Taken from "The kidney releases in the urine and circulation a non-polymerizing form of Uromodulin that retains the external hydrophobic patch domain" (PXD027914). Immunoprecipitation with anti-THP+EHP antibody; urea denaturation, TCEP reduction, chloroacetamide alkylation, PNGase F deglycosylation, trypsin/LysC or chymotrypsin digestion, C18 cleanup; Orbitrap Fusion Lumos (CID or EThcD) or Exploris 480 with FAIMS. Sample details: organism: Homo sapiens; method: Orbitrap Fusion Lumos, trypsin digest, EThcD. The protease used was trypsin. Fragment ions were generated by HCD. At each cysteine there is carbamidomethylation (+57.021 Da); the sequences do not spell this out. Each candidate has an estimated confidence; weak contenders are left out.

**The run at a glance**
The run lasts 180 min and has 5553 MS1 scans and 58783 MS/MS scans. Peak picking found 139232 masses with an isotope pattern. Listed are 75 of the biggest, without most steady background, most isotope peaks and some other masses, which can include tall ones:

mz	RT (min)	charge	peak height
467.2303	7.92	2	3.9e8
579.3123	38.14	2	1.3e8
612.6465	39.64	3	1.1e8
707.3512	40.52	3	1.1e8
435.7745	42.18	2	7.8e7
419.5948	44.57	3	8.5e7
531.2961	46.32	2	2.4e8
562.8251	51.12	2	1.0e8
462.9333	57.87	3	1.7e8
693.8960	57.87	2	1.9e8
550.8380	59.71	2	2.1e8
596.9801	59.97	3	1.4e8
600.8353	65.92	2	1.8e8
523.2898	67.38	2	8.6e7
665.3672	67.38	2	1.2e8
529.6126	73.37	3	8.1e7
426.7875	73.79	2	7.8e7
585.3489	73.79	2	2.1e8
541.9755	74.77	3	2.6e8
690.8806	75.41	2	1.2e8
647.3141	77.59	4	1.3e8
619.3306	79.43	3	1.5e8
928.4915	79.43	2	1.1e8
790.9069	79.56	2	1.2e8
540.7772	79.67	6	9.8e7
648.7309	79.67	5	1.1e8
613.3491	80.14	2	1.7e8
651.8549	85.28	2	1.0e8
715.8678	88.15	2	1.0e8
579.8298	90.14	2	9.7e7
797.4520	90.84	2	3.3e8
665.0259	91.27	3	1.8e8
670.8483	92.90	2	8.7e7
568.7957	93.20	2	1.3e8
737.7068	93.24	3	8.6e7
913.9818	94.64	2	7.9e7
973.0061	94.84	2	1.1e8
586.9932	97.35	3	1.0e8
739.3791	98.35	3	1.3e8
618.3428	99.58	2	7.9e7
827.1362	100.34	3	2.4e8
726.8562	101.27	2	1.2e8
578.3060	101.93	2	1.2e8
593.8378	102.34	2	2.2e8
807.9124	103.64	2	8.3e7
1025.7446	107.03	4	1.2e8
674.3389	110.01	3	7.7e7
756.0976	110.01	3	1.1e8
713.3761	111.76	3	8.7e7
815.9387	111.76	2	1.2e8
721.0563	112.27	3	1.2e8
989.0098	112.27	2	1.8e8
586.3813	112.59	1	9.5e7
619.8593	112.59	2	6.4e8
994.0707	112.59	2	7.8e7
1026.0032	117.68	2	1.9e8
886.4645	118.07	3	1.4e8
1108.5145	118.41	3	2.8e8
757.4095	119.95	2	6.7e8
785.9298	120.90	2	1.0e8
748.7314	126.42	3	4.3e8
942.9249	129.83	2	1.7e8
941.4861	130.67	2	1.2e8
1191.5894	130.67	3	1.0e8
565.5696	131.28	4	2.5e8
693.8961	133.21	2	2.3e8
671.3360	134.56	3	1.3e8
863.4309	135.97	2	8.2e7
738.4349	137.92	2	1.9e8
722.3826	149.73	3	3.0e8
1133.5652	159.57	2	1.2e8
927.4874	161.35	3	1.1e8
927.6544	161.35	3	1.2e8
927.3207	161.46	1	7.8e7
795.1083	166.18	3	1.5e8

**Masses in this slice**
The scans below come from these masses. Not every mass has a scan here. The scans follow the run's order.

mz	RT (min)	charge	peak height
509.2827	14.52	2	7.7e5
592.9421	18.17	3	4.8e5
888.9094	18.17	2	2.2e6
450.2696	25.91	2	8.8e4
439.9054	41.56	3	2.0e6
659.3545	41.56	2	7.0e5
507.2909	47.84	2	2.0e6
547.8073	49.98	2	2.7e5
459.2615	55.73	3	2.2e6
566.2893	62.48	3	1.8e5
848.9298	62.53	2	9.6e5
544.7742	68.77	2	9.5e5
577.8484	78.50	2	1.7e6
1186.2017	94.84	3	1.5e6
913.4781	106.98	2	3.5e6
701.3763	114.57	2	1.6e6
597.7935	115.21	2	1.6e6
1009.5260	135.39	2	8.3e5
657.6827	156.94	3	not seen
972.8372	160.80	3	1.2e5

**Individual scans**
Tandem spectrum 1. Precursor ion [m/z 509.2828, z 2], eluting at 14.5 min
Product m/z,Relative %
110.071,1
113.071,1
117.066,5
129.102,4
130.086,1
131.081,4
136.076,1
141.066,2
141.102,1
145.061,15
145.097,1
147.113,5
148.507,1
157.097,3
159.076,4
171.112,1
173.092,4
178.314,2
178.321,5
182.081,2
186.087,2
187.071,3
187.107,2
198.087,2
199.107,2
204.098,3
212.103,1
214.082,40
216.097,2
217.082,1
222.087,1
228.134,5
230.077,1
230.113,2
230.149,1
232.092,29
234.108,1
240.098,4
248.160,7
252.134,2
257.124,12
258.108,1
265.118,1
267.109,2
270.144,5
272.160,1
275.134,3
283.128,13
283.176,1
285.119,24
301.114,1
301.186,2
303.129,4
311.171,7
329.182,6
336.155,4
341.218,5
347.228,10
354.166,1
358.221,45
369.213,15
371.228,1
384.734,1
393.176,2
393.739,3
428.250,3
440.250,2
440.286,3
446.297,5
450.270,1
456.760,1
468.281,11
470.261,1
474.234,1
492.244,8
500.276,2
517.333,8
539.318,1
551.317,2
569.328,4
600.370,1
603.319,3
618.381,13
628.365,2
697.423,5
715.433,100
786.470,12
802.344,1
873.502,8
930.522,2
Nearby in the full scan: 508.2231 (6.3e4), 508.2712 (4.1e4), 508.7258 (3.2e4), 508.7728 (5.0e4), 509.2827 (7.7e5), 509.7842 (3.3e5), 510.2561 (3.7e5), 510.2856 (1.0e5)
Peak annotations: {"y7": 715.433, "y7++": 358.221, "b3-H2O": 214.082, "b3": 232.092, "b4-H2O": 285.119, "b2": 145.061, "internal-PTAV": 369.213, "y6": 618.381, "y8": 786.470, "internal-PTAVV": 468.281, "y3": 347.228, "y5": 517.333, "y9": 873.502, "y2": 248.160, "internal-APT": 270.144, "y4": 446.297, "a2": 117.066, "y7-H2O": 697.423, "y1": 147.113, "b4": 303.129, "internal-SA-CO": 131.081, "internal-PTAVVT": 569.328, "internal-SA": 159.076, "y1-H2O": 129.102, "internal-TA": 173.092, "y9-H2O++": 428.250, "a4": 275.134, "y8++": 393.739, "a3": 204.098, "y10": 930.522, "internal-GSA": 216.097, "internal-PT": 199.107, "internal-GSA-H2O": 198.087, "internal-SA-H2O": 141.066, "p-H2O++": 500.276, "internal-APT-H2O": 252.134, "internal-AV": 171.112, "internal-TAV": 272.160, "y8-H2O++": 384.734, "y2-H2O": 230.149, "internal-TA-CO": 145.097, "y6-H2O": 600.370, "y10-H2O++": 456.760, "internal-TAVV": 371.228, "y1-NH3": 130.086}
Top hit: SGSAPTAVVTK
Match confidence: firm

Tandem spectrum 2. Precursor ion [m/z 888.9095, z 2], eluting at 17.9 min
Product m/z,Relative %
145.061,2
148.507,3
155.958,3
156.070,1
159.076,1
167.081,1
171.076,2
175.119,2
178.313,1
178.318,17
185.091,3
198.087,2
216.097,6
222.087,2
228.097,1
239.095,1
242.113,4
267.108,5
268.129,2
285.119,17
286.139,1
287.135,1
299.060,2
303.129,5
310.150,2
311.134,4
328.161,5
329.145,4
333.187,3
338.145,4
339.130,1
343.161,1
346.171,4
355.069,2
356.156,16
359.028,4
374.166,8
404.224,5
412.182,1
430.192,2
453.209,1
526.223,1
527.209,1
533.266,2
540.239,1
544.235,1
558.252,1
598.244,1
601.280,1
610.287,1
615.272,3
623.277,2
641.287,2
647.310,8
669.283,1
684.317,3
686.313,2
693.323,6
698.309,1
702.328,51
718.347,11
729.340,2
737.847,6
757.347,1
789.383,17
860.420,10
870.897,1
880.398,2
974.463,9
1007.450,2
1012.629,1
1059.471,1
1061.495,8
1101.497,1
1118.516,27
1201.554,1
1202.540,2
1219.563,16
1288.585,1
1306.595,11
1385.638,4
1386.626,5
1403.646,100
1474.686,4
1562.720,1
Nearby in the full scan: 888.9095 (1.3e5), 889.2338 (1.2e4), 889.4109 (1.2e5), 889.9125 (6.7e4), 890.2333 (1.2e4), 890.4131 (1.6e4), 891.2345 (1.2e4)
Peak annotations: {"y15": 1403.646, "y15++": 702.328, "y12": 1118.516, "b4-H2O": 285.119, "y8": 789.383, "y13": 1219.563, "b5-H2O": 356.156, "y7": 718.347, "y14": 1306.595, "y9": 860.420, "y10": 974.463, "y6": 647.310, "y11": 1061.495, "b5": 374.166, "y15-H2O++": 693.323, "y16++": 737.847, "b3": 216.097, "b4": 303.129, "internal-NAAA": 328.161, "y4": 404.224, "y15-NH3": 1386.626, "y15-H2O": 1385.638, "y16": 1474.686, "a5": 346.171, "y3": 333.187, "internal-PS": 185.091, "b3-H2O": 198.087, "internal-PSTGS": 430.192, "y5": 533.266, "internal-PST-H2O": 268.129, "y13-NH3": 1202.540, "y16-NH3++": 729.340, "b2": 145.061, "b8-H2O": 641.287, "p-NH3++": 880.398, "y1": 175.119, "y13++": 610.287, "internal-SAPS": 343.161, "internal-PSTGSN": 544.235, "internal-GASA": 287.135, "b7": 558.252, "y12-NH3": 1101.497, "y13-H2O": 1201.554, "internal-AS": 159.076, "y13-H2O++": 601.280, "y14-H2O": 1288.585, "b13": 1059.471, "b7-H2O": 540.239, "internal-PST": 286.139, "b6-H2O": 453.209, "b9-H2O": 698.309, "internal-PS-H2O": 167.081}
Top hit: SGASAPSTGSNAAANEASAR
Match confidence: firm

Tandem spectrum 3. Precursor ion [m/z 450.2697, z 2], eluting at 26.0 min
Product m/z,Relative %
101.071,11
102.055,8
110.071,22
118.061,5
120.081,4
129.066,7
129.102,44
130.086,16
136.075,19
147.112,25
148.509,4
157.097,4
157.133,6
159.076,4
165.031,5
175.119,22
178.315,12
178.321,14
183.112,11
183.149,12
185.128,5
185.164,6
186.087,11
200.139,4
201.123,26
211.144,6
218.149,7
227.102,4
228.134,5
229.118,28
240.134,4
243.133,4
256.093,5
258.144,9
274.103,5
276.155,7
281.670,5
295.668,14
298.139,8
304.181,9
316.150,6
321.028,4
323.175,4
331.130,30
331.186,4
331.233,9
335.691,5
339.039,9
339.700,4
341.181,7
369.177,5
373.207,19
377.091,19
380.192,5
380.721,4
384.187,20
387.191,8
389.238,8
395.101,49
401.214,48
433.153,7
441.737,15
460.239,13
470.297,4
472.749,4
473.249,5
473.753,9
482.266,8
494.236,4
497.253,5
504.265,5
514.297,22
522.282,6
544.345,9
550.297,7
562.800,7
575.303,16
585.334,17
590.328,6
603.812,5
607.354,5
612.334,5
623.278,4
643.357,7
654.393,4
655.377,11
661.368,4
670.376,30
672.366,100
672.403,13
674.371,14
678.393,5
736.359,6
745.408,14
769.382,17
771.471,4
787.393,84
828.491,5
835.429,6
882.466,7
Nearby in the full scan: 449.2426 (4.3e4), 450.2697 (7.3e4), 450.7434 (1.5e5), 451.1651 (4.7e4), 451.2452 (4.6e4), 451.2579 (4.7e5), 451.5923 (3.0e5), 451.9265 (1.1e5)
Peak annotations: {"y1-H2O": 129.102, "y2-NH3": 201.123, "y1": 147.112, "y1-NH3": 130.086, "y6": 672.403, "a2": 101.071, "y6-NH3": 655.377, "y5": 544.345, "y3": 331.233, "y2": 218.149, "b2": 129.066, "b3": 228.134, "y8": 828.491, "y7": 771.471, "a3": 200.139}
Top hit: AGVQNVLAK
Match confidence: good

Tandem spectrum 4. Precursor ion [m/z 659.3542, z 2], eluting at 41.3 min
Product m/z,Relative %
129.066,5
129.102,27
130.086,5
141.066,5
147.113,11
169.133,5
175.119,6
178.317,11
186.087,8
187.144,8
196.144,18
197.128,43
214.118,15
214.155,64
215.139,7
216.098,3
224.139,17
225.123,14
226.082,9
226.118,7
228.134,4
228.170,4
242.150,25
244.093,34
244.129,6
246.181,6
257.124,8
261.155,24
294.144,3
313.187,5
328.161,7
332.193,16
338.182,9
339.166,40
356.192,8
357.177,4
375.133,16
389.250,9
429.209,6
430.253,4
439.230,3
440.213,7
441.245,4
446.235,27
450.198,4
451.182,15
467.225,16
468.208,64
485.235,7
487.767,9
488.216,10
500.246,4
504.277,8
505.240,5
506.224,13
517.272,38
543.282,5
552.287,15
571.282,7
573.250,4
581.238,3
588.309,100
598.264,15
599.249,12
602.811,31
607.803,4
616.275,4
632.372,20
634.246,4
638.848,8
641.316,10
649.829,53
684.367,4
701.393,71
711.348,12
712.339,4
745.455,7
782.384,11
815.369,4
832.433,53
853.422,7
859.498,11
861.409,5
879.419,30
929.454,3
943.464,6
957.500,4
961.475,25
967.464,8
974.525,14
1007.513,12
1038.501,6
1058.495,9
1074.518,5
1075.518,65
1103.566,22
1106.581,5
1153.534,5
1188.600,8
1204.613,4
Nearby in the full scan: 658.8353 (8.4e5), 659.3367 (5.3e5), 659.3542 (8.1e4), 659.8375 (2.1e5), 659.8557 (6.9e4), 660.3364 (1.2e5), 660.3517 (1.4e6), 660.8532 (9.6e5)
Peak annotations: {"b2-H2O": 197.128, "y10++": 602.811, "y9": 1103.566, "y5": 632.372, "y9++": 552.287, "y8": 974.525, "y7": 859.498, "y3": 389.250, "y8++": 487.767, "y4": 504.277, "a2": 187.144, "y6": 745.455, "b2": 215.139, "y1": 175.119, "y9-H2O++": 543.282, "y10": 1204.613, "y7++": 430.253, "b5": 573.250, "y8-NH3": 957.500, "b8": 929.454}
Top hit: LTEDNIKDTLR
Match confidence: firm
Further peaks fit a co-eluting peptide: QLNEMIAANANK (2+, m/z 658.84): y1 147.113, b2 242.150, y2 261.155, y3 332.193, b3 356.192, y4 446.235, b4 485.235, y5 517.272, y6 588.309, b5 616.275, y7 701.393, y8 832.433, y9 961.475, y10 1075.518, y11 1188.600

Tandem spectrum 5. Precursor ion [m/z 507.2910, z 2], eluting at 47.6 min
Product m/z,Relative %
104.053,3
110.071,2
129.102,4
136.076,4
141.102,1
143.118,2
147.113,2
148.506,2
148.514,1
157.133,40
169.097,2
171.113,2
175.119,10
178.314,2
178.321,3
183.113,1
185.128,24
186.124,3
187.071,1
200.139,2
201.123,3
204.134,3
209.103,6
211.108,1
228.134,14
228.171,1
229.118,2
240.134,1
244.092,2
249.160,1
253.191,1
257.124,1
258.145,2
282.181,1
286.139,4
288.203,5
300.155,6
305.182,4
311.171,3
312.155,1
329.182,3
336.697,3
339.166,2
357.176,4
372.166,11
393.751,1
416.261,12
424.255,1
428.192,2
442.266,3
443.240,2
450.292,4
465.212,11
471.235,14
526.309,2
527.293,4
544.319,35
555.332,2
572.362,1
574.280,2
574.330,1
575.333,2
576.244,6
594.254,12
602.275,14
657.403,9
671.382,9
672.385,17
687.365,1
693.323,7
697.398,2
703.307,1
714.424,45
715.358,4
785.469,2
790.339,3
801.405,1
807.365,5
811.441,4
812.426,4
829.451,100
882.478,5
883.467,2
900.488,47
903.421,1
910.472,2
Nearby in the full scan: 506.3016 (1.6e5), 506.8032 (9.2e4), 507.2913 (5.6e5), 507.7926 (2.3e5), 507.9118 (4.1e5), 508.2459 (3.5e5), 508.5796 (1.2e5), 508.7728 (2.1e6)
Peak annotations: {"y7": 829.451, "y8": 900.488, "y6": 714.424, "a2": 157.133, "y4": 544.319, "b2": 185.128, "y3": 416.261, "y1": 175.119, "y5": 657.403, "b3": 300.155, "y2": 288.203, "y8-H2O": 882.478, "y4-NH3": 527.293, "b4": 357.176, "y7-NH3": 812.426, "internal-DGL": 286.139, "y7-H2O": 811.441, "a4": 329.182, "internal-ADG": 244.092, "y6-NH3": 697.398, "y4-H2O": 526.309, "y8-NH3": 883.467, "internal-GL-CO": 143.118, "b4-H2O": 339.166, "internal-GL": 171.113, "internal-AD": 187.071, "internal-QQ": 257.124}
Top hit: LADGLQQLR
Match confidence: firm
Further peaks fit a co-eluting peptide: AHYVMLNVECTGK (3+, m/z 507.91): y1 147.113, y2 204.134, b2 209.103, y3 305.182, b3 372.166, y4 465.212, b4 471.235, y5 594.254, b5 602.275, y6 693.323, b6 715.358, y7 807.365

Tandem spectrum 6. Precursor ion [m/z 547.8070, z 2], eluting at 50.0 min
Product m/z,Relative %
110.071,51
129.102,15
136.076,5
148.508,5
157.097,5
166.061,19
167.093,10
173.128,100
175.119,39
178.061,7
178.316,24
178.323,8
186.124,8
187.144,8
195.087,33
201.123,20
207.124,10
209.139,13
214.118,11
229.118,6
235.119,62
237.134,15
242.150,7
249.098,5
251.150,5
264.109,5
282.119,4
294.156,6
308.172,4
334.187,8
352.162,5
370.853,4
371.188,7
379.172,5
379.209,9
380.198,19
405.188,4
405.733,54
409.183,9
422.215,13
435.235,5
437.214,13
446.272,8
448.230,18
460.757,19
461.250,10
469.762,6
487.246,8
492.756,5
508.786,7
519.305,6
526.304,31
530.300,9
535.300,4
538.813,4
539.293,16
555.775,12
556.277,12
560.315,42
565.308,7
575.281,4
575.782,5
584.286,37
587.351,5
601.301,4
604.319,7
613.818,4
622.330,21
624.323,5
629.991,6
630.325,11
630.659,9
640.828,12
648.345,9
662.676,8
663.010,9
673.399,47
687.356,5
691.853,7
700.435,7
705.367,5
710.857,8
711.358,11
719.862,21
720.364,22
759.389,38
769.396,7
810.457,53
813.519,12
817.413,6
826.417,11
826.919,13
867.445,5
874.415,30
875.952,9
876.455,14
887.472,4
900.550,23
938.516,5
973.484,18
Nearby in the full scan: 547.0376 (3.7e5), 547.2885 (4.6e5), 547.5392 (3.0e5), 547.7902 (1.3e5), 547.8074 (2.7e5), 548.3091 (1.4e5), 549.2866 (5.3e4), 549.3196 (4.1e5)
Peak annotations: {"y7++": 405.733, "y7": 810.457, "H immonium": 110.071, "y6": 673.399, "y5": 560.315, "y1": 175.119, "p-NH3++": 539.293, "a1": 129.102, "b3": 422.215, "y8-NH3++": 461.250, "internal-QHI": 379.209, "y4": 446.272, "y8++": 469.762, "y8": 938.516, "b1": 157.097, "b4": 535.300, "b3-NH3": 405.188}
Top hit: [Carbamyl]-LQHINGTIR
Match confidence: good

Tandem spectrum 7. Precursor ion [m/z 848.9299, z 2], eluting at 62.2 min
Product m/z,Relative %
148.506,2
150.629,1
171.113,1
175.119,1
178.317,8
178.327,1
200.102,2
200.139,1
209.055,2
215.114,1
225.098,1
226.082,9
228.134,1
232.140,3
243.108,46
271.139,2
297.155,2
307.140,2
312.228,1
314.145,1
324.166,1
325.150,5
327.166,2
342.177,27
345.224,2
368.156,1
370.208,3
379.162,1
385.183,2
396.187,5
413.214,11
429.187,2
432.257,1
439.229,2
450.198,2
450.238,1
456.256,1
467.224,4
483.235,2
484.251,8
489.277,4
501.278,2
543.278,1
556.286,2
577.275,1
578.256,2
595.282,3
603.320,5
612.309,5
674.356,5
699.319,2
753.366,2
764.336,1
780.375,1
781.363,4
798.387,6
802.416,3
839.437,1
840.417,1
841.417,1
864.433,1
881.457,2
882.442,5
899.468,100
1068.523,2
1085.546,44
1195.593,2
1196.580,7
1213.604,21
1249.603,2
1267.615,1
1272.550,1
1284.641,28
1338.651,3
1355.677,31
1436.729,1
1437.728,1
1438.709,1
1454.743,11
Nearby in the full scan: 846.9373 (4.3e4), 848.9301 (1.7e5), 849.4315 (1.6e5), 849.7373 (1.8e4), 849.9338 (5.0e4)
Peak annotations: {"y9": 899.468, "b2": 243.108, "y10": 1085.546, "y13": 1355.677, "y12": 1284.641, "b3": 342.177, "y11": 1213.604, "b4": 413.214, "y14": 1454.743, "b2-NH3": 226.082, "b5": 484.251, "y11-NH3": 1196.580, "b7": 798.387, "b6": 612.309, "y9-NH3": 882.442, "y6": 603.320, "b4-NH3": 396.187, "y7": 674.356, "b3-NH3": 325.150, "b5-NH3": 467.224, "y5": 489.277, "b7-NH3": 781.363, "y8": 802.416, "internal-QVAA": 370.208, "y13-NH3": 1338.651, "y2": 232.140, "b6-NH3": 595.282, "internal-AAQ": 271.139, "y10-NH3": 1068.523, "internal-PQA": 297.155, "y9-H2O": 881.457, "internal-AQ": 200.102, "y11-H2O": 1195.593, "y3": 345.224, "internal-AQWP": 483.235, "y12-NH3": 1267.615, "internal-VA": 171.113, "y1": 175.119, "y4": 432.257, "b3-H2O": 324.166, "y9++": 450.238, "y10++": 543.278, "internal-QAN": 314.145, "internal-QV-CO": 200.139, "a5": 456.256, "b2-H2O": 225.098, "internal-QV": 228.134, "y14-NH3": 1437.728, "b7-H2O": 780.375, "p-NH3++": 840.417, "a2": 215.114, "y14-H2O": 1436.729}
Top hit: NQVAAQWPQANGSLGR
Match confidence: firm

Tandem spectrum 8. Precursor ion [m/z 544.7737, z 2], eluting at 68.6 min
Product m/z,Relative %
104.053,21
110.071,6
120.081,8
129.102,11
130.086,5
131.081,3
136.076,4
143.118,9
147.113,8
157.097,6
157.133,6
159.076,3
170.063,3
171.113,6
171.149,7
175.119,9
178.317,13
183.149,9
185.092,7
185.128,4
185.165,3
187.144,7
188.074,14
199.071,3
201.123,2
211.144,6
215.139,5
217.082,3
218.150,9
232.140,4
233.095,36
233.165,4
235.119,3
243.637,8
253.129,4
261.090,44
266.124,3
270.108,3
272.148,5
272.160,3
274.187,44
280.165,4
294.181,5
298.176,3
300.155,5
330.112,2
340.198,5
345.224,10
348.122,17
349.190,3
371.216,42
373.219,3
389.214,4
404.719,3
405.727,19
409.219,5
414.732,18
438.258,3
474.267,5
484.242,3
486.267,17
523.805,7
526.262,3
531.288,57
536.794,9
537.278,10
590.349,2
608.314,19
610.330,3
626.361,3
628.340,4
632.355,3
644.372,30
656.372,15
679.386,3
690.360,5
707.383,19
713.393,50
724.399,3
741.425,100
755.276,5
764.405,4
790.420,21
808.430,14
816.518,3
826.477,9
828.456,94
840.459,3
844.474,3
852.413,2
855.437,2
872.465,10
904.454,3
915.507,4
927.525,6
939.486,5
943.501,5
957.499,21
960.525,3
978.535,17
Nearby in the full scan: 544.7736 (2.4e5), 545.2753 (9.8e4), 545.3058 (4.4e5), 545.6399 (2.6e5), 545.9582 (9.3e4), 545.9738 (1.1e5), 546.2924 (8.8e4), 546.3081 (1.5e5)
Peak annotations: {"y7": 741.425, "y8": 828.456, "y5": 531.288, "b2": 261.090, "y7++": 371.216, "a2": 233.095, "y6": 644.372, "y9": 957.499, "M immonium": 104.053, "y8-H2O++": 405.727, "y8++": 414.732, "b3": 348.122, "y3": 345.224, "internal-PL-CO": 183.149, "y1": 175.119, "internal-LG-CO": 143.118, "internal-SP": 185.092, "internal-PL": 211.144, "internal-LG": 171.113, "internal-SP-CO": 157.097, "y9-H2O": 939.486, "internal-LGE": 300.155, "y4": 474.267, "internal-SPL-H2O": 280.165, "y2": 232.140, "y7-NH3": 724.399, "y6-H2O": 626.361, "internal-SPL": 298.176, "internal-ES": 217.082, "internal-ES-H2O": 199.071, "b3-H2O": 330.112}
Top hit: MESPLGELGR
Match confidence: firm

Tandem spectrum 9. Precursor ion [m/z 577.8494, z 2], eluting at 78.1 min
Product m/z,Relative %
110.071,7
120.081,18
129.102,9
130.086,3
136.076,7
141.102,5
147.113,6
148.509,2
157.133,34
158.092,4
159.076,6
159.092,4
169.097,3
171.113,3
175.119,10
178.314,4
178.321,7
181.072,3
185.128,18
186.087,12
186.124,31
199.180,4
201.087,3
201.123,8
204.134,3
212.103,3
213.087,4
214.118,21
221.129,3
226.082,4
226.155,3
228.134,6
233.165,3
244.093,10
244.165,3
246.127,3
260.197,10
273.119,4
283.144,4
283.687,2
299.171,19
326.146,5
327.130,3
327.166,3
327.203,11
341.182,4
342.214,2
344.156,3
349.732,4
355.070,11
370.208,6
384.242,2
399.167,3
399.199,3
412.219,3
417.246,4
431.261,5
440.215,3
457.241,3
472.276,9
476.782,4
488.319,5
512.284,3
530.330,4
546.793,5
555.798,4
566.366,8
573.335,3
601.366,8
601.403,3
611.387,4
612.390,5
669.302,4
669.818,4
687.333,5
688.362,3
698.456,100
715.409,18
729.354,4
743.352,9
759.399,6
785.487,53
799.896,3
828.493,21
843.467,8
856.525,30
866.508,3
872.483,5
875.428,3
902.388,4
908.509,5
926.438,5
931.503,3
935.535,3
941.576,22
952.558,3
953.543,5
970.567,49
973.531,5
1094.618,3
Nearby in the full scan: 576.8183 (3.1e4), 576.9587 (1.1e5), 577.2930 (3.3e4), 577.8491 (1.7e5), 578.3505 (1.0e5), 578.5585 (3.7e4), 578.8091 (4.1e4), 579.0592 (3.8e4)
Peak annotations: {"y6": 698.456, "y7": 785.487, "y9": 970.567, "a2": 157.133, "y8": 856.525, "b3": 299.171, "b2": 185.128, "internal-NA": 186.087, "y1": 175.119, "internal-TV": 201.123, "b4": 370.208, "internal-AS": 159.076, "internal-LN": 228.134, "y9-NH3": 953.543, "y4": 488.319, "y6++": 349.732, "internal-NAS": 273.119, "y1-NH3": 158.092, "y9-H2O++": 476.782, "b5": 457.241, "y5": 601.403, "y9-H2O": 952.558, "b5-NH3": 440.215, "a4": 342.214, "y7-H2O++": 384.242}
Top hit: ALNASPLTVLR
Match confidence: firm

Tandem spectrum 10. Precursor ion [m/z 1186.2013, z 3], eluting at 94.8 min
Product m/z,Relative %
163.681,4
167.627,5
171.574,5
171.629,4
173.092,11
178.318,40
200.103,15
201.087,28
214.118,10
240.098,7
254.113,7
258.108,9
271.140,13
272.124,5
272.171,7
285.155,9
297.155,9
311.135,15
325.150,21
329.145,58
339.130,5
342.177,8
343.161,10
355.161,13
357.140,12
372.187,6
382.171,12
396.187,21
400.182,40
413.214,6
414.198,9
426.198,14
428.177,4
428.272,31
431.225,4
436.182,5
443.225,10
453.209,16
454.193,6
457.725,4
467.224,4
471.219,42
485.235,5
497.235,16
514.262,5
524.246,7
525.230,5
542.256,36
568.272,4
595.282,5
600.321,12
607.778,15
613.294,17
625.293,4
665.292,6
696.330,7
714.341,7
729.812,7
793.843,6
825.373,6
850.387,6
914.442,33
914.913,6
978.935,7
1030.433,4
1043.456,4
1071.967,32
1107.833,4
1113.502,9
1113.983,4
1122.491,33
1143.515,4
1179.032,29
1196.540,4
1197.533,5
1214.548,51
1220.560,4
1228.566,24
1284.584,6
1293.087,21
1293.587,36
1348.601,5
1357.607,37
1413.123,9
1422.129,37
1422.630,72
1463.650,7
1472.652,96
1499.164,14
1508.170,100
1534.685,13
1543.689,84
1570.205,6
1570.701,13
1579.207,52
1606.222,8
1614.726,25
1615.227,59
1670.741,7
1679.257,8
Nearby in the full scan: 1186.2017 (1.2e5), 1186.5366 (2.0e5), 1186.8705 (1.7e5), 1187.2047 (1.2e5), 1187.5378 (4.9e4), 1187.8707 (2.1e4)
Peak annotations: {"y27++": 1508.170, "y26++": 1472.652, "y28++": 1543.689, "y25++ M+1": 1422.630, "y30++ M+1": 1615.227, "b3": 329.145, "y29++": 1579.207, "y11": 1214.548, "b5": 471.219, "b4": 400.182, "y24++": 1357.607, "y25++": 1422.129, "b6": 542.256, "y23++ M+1": 1293.587, "y20++": 1122.491, "y8": 914.442, "y19++": 1071.967, "y3": 428.272, "y21++": 1179.032, "b2": 201.087, "y30++": 1614.726, "y22++": 1228.566, "y23++": 1293.087, "b7": 613.294, "b5-H2O": 453.209, "b3-H2O": 311.135, "y11++": 607.778, "internal-QA": 200.103, "y27-H2O++": 1499.164, "y29-NH3++": 1570.701, "y28-H2O++": 1534.685, "internal-QAA": 271.140, "y5": 600.321, "b4-H2O": 382.171, "a2": 173.092, "internal-AAA": 214.118, "a5": 443.225, "internal-AAAA": 285.155, "y25-H2O++": 1413.123, "internal-EQ": 258.108, "y30-NH3++": 1606.222, "internal-QAAA": 342.177, "internal-EQ-H2O": 240.098, "y17++": 978.935, "b8-H2O": 696.330, "y13++": 729.812, "y26-H2O++": 1463.650, "b8": 714.341, "b6-H2O": 524.246, "y2": 272.171, "b5-NH3": 454.193, "y14++": 793.843, "y29-H2O++": 1570.205, "y12++": 665.292, "y23-NH3++": 1284.584, "b9-H2O": 825.373, "y15++": 850.387, "a4": 372.187, "a6": 514.262, "y24-H2O++": 1348.601, "b6-NH3": 525.230, "y11-NH3": 1197.533, "b7-H2O": 595.282, "y18++": 1043.456, "y8++": 457.725, "y20-NH3++": 1113.983, "y11-H2O": 1196.540}
Top hit: AEQAAAATEEEVLTGEEQLQEDGQDNAEGDRPR
Match confidence: firm

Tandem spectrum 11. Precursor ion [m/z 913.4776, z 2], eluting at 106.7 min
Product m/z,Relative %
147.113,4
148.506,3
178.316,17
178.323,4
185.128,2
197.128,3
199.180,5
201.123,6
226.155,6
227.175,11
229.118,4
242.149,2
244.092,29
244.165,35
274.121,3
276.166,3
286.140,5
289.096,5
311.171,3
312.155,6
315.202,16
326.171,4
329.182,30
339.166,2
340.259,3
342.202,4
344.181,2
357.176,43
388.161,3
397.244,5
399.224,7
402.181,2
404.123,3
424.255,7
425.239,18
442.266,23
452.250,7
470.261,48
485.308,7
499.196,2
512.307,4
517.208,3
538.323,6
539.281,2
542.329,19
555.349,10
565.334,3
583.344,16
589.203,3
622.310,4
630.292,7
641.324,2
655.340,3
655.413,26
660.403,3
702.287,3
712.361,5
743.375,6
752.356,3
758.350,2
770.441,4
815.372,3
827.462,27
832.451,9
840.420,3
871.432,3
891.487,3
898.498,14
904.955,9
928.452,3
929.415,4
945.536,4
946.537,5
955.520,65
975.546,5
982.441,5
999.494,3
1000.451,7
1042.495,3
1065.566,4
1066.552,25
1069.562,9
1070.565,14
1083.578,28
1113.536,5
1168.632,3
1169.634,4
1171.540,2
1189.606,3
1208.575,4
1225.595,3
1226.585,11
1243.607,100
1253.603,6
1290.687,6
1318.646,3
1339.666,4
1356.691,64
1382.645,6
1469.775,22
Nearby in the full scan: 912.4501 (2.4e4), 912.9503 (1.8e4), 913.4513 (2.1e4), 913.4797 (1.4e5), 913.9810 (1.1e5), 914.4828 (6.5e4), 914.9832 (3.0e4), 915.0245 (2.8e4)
Peak annotations: {"y13": 1243.607, "y11": 955.520, "y14": 1356.691, "b5": 470.261, "b4": 357.176, "y2": 244.165, "a4": 329.182, "b3": 244.092, "y12": 1083.578, "y9": 827.462, "y7": 655.413, "y12-NH3": 1066.552, "a5": 442.266, "y15": 1469.775, "y6": 542.329, "b6": 583.344, "y3": 315.202, "y10": 898.498, "y13-NH3": 1226.585, "internal-IL": 227.175, "a6": 555.349, "p-NH3++": 904.955, "b5-H2O": 452.250, "internal-GDIL": 399.224, "y5": 485.308, "b7": 743.375, "internal-DI-CO": 201.123, "y2-H2O": 226.155, "internal-GDI": 286.140, "internal-CQ": 289.096, "internal-IL-CO": 199.180, "y14-NH3": 1339.666, "y8": 770.441, "y1": 147.113, "internal-DIL": 342.202, "y12-H2O": 1065.566, "internal-DI": 229.118, "y13++": 622.310, "b6-H2O": 565.334, "internal-ILL": 340.259, "internal-LC": 274.121, "y13-H2O": 1225.595, "b10": 999.494, "b8": 871.432, "b9": 928.452, "b12": 1171.540, "internal-LA": 185.128, "internal-GLA": 242.149, "internal-LCQ": 402.181, "b4-H2O": 339.166}
Top hit: AGDILLCQGAGDIGGLAPK
Match confidence: firm

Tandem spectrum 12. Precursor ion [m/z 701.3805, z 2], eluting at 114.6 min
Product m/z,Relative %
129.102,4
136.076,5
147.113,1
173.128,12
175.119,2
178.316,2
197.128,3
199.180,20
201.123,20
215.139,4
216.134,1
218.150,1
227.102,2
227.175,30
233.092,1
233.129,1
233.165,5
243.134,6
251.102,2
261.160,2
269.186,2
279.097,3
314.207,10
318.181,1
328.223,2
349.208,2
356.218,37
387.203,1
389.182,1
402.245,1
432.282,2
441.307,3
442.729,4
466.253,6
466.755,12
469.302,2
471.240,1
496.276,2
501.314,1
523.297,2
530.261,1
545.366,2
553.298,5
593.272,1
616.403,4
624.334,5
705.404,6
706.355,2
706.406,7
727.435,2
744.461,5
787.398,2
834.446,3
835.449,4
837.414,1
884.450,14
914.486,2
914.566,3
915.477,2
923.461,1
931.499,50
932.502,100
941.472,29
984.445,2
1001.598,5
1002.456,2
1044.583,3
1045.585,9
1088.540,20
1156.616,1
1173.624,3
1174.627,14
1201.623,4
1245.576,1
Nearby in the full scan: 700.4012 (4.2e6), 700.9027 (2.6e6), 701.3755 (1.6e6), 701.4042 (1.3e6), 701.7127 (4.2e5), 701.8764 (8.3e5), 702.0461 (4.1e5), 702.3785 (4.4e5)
Peak annotations: {"y9": 941.472, "y10": 1088.540, "b2": 201.123, "y8": 884.450, "a2": 173.128, "b3": 314.207, "y5": 553.298, "y6": 624.334, "Y immonium": 136.076, "y8++": 442.729, "y11": 1201.623, "y1-H2O": 129.102, "y7": 787.398, "y3": 349.208, "y4": 496.276, "y1": 147.113, "y9-H2O": 923.461, "y9++": 471.240, "internal-GPYA": 389.182, "internal-LFG": 318.181}
Top hit: SLLFGPYAGFTTK
Match confidence: good

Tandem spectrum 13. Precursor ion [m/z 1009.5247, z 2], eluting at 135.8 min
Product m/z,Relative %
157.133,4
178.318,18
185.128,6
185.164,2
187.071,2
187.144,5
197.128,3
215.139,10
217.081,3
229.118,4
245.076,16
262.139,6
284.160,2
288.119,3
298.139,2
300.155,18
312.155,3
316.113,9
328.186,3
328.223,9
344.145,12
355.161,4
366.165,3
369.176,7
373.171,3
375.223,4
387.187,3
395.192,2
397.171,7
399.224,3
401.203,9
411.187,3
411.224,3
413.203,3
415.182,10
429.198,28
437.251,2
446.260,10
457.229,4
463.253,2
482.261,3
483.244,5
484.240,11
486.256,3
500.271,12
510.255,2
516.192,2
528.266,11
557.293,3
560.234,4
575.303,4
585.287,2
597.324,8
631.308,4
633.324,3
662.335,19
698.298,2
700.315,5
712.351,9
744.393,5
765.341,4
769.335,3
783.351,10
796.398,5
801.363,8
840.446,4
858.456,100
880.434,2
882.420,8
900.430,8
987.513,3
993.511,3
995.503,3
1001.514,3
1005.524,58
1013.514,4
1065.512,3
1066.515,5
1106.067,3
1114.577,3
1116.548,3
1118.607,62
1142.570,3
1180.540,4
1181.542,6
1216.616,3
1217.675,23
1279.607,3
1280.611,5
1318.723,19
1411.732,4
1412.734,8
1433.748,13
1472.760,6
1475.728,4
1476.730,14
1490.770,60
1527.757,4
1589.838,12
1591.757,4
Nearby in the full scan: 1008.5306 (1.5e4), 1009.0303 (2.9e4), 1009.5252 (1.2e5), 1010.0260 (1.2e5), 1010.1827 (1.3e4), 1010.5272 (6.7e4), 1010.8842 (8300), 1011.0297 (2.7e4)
Peak annotations: {"y8": 858.456, "y10": 1118.607, "y14": 1490.770, "y9": 1005.524, "b4": 429.198, "y11": 1217.675, "y6": 662.335, "y12": 1318.723, "b3": 300.155, "internal-DE": 245.076, "y13": 1433.748, "y15": 1589.838, "a5": 500.271, "internal-DEV": 344.145, "b5": 528.266, "internal-PVSEA": 484.240, "y4": 446.260, "internal-ADEV": 415.182, "b8-H2O": 783.351, "internal-ADE": 316.113, "a4": 401.203, "b9-H2O": 882.420, "b9": 900.430, "b8": 801.363, "internal-PVSEAI": 597.324, "y14-H2O": 1472.760, "b2": 185.128, "y2": 262.139, "b7": 700.315, "b10": 1013.514, "internal-EV": 229.118, "y5": 575.303, "y3": 375.223, "y8-H2O": 840.446, "a2": 157.133, "internal-VGDT": 373.171, "internal-VSEA": 387.187, "b10-H2O": 995.503, "internal-PVSE": 413.203, "b4-H2O": 411.187, "internal-DT": 217.081, "y5-H2O": 557.293, "y9-H2O": 987.513, "internal-PV": 197.128, "internal-SEA": 288.119, "b11-H2O": 1142.570, "b5-H2O": 510.255, "b6": 585.287, "internal-PVS": 284.160, "internal-AD": 187.071}
Top hit: LADEVGDTVLFPVSEAIDK
Match confidence: firm
Further peaks fit a co-eluting peptide: TLLVDPVVDGQGLFGM[Oxidation]SPR (2+, m/z 1009.03): b2 215.139, b3 328.223, y8 880.434, y10 1065.512, y11 1180.540, y12 1279.607, y14 1475.728

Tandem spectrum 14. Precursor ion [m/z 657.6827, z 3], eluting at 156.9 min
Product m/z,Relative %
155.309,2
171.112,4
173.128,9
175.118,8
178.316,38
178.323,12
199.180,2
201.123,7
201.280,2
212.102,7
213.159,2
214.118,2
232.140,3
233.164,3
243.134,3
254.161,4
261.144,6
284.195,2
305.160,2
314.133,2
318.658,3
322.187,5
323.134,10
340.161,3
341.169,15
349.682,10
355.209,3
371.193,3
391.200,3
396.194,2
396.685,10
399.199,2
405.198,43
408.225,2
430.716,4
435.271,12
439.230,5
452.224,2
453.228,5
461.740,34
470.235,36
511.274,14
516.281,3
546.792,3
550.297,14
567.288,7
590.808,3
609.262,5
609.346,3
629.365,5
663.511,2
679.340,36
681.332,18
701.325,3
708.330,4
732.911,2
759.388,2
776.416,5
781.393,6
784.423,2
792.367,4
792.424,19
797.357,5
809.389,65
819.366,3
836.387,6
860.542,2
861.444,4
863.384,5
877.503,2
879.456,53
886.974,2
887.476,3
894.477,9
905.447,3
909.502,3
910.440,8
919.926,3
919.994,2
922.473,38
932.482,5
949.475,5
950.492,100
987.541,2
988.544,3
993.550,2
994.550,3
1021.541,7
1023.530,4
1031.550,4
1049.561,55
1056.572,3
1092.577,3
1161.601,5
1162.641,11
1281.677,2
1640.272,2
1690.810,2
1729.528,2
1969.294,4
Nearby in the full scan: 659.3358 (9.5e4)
Peak annotations: {"y8": 950.492, "b7": 809.389, "y9": 1049.561, "y7": 879.456, "b7++": 405.198, "b8": 922.473, "b4": 470.235, "y5": 679.340, "b8++": 461.740, "y6": 792.424, "b6": 681.332, "b6++": 341.169, "b9++": 511.274, "y4": 550.297, "y3": 435.271, "y10": 1162.641, "b7-NH3++": 396.685, "internal-SL-CO": 173.128, "a8": 894.477, "y1": 175.118, "b9": 1021.541, "b5": 567.288, "internal-PN": 212.102, "internal-SL": 201.123, "a7": 781.393, "b8-NH3++": 453.228, "y8-H2O": 932.482, "y2": 322.187, "b11-H2O": 1161.601, "y9-H2O": 1031.550, "y7-H2O": 861.444, "internal-VA": 171.112, "b7-NH3": 792.367, "b2": 254.161, "internal-PNQ": 340.161, "internal-LE": 243.134, "b3": 355.209, "b10": 1092.577, "b8-NH3": 905.447, "b10++": 546.792, "y9-H2O++": 516.281, "internal-LV": 213.159, "y2-NH3": 305.160, "internal-LVA": 284.195, "internal-PTD": 314.133, "a9": 993.550, "b4-H2O": 452.224, "b7-H2O++": 396.194}
Top hit: RPTDPNQLVASLEDLFR
Match confidence: firm

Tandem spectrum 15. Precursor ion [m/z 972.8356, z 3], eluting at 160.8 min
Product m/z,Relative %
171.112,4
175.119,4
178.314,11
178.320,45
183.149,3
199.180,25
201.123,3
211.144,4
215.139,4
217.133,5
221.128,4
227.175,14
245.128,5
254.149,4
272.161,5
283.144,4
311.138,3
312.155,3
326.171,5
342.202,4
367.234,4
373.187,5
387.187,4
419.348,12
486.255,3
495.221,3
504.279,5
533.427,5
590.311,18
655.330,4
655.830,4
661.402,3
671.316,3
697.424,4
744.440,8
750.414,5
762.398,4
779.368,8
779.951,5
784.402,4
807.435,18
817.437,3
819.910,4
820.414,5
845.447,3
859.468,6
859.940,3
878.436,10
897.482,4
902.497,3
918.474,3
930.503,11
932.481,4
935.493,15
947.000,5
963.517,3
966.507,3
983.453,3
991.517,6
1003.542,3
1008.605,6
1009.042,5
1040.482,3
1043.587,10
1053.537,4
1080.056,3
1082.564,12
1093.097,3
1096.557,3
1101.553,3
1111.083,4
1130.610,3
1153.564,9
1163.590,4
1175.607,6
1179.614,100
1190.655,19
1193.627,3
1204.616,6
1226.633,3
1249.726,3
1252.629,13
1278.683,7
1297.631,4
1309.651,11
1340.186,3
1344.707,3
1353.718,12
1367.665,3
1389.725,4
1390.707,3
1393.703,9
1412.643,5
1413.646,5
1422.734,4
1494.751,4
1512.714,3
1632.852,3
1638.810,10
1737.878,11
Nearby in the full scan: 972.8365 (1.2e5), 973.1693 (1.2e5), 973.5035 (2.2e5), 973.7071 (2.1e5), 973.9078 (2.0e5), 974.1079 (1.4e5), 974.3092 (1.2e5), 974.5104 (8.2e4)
Peak annotations: {"y10": 1179.614, "a2": 199.180, "y7": 807.435, "y10++": 590.311, "y8": 935.493, "b2": 227.175, "b12": 1252.629, "y9": 1082.564, "y17-NH3++": 930.503, "b17": 1737.878, "b13": 1309.651, "b16": 1638.810, "b11": 1153.564, "y12": 1393.703, "y11": 1278.683, "y6": 750.414, "internal-GIT": 272.161, "internal-PF-CO": 217.133, "internal-PF": 245.128, "y4": 504.279, "b16++ M+1": 820.414, "internal-PFQ": 373.187, "b14": 1422.734, "b3": 342.202, "internal-IT": 215.139, "b16++": 819.910, "b13++ M+1": 655.830, "internal-GL": 171.112, "y1": 175.119, "y13": 1494.751, "b13++": 655.330, "b15++": 762.398, "internal-GITD": 387.187, "internal-GIT-H2O": 254.149, "internal-TV": 201.123, "internal-DVP": 312.155, "y8-NH3": 918.474, "b10": 1040.482, "b9": 983.453}
Top hit: LLDGENGHFGLVGITDVPFQGFVETVR
Match confidence: firm

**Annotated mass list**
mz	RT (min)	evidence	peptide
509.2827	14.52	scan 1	SGSAPTAVVTK
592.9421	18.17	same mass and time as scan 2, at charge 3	SGASAPSTGSNAAANEASAR
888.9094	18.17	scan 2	SGASAPSTGSNAAANEASAR
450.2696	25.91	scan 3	AGVQNVLAK
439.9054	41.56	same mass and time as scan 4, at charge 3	LTEDNIKDTLR
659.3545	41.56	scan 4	LTEDNIKDTLR
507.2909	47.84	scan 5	LADGLQQLR
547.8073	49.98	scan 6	[Carbamyl]-LQHINGTIR
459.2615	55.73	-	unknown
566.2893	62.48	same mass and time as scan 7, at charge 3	NQVAAQWPQANGSLGR
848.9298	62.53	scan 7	NQVAAQWPQANGSLGR
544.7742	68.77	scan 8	MESPLGELGR
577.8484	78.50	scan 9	ALNASPLTVLR
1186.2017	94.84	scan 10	AEQAAAATEEEVLTGEEQLQEDGQDNAEGDRPR
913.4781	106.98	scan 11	AGDILLCQGAGDIGGLAPK
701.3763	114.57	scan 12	SLLFGPYAGFTTK
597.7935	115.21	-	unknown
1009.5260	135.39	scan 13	LADEVGDTVLFPVSEAIDK
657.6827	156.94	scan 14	RPTDPNQLVASLEDLFR
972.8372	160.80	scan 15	LLDGENGHFGLVGITDVPFQGFVETVR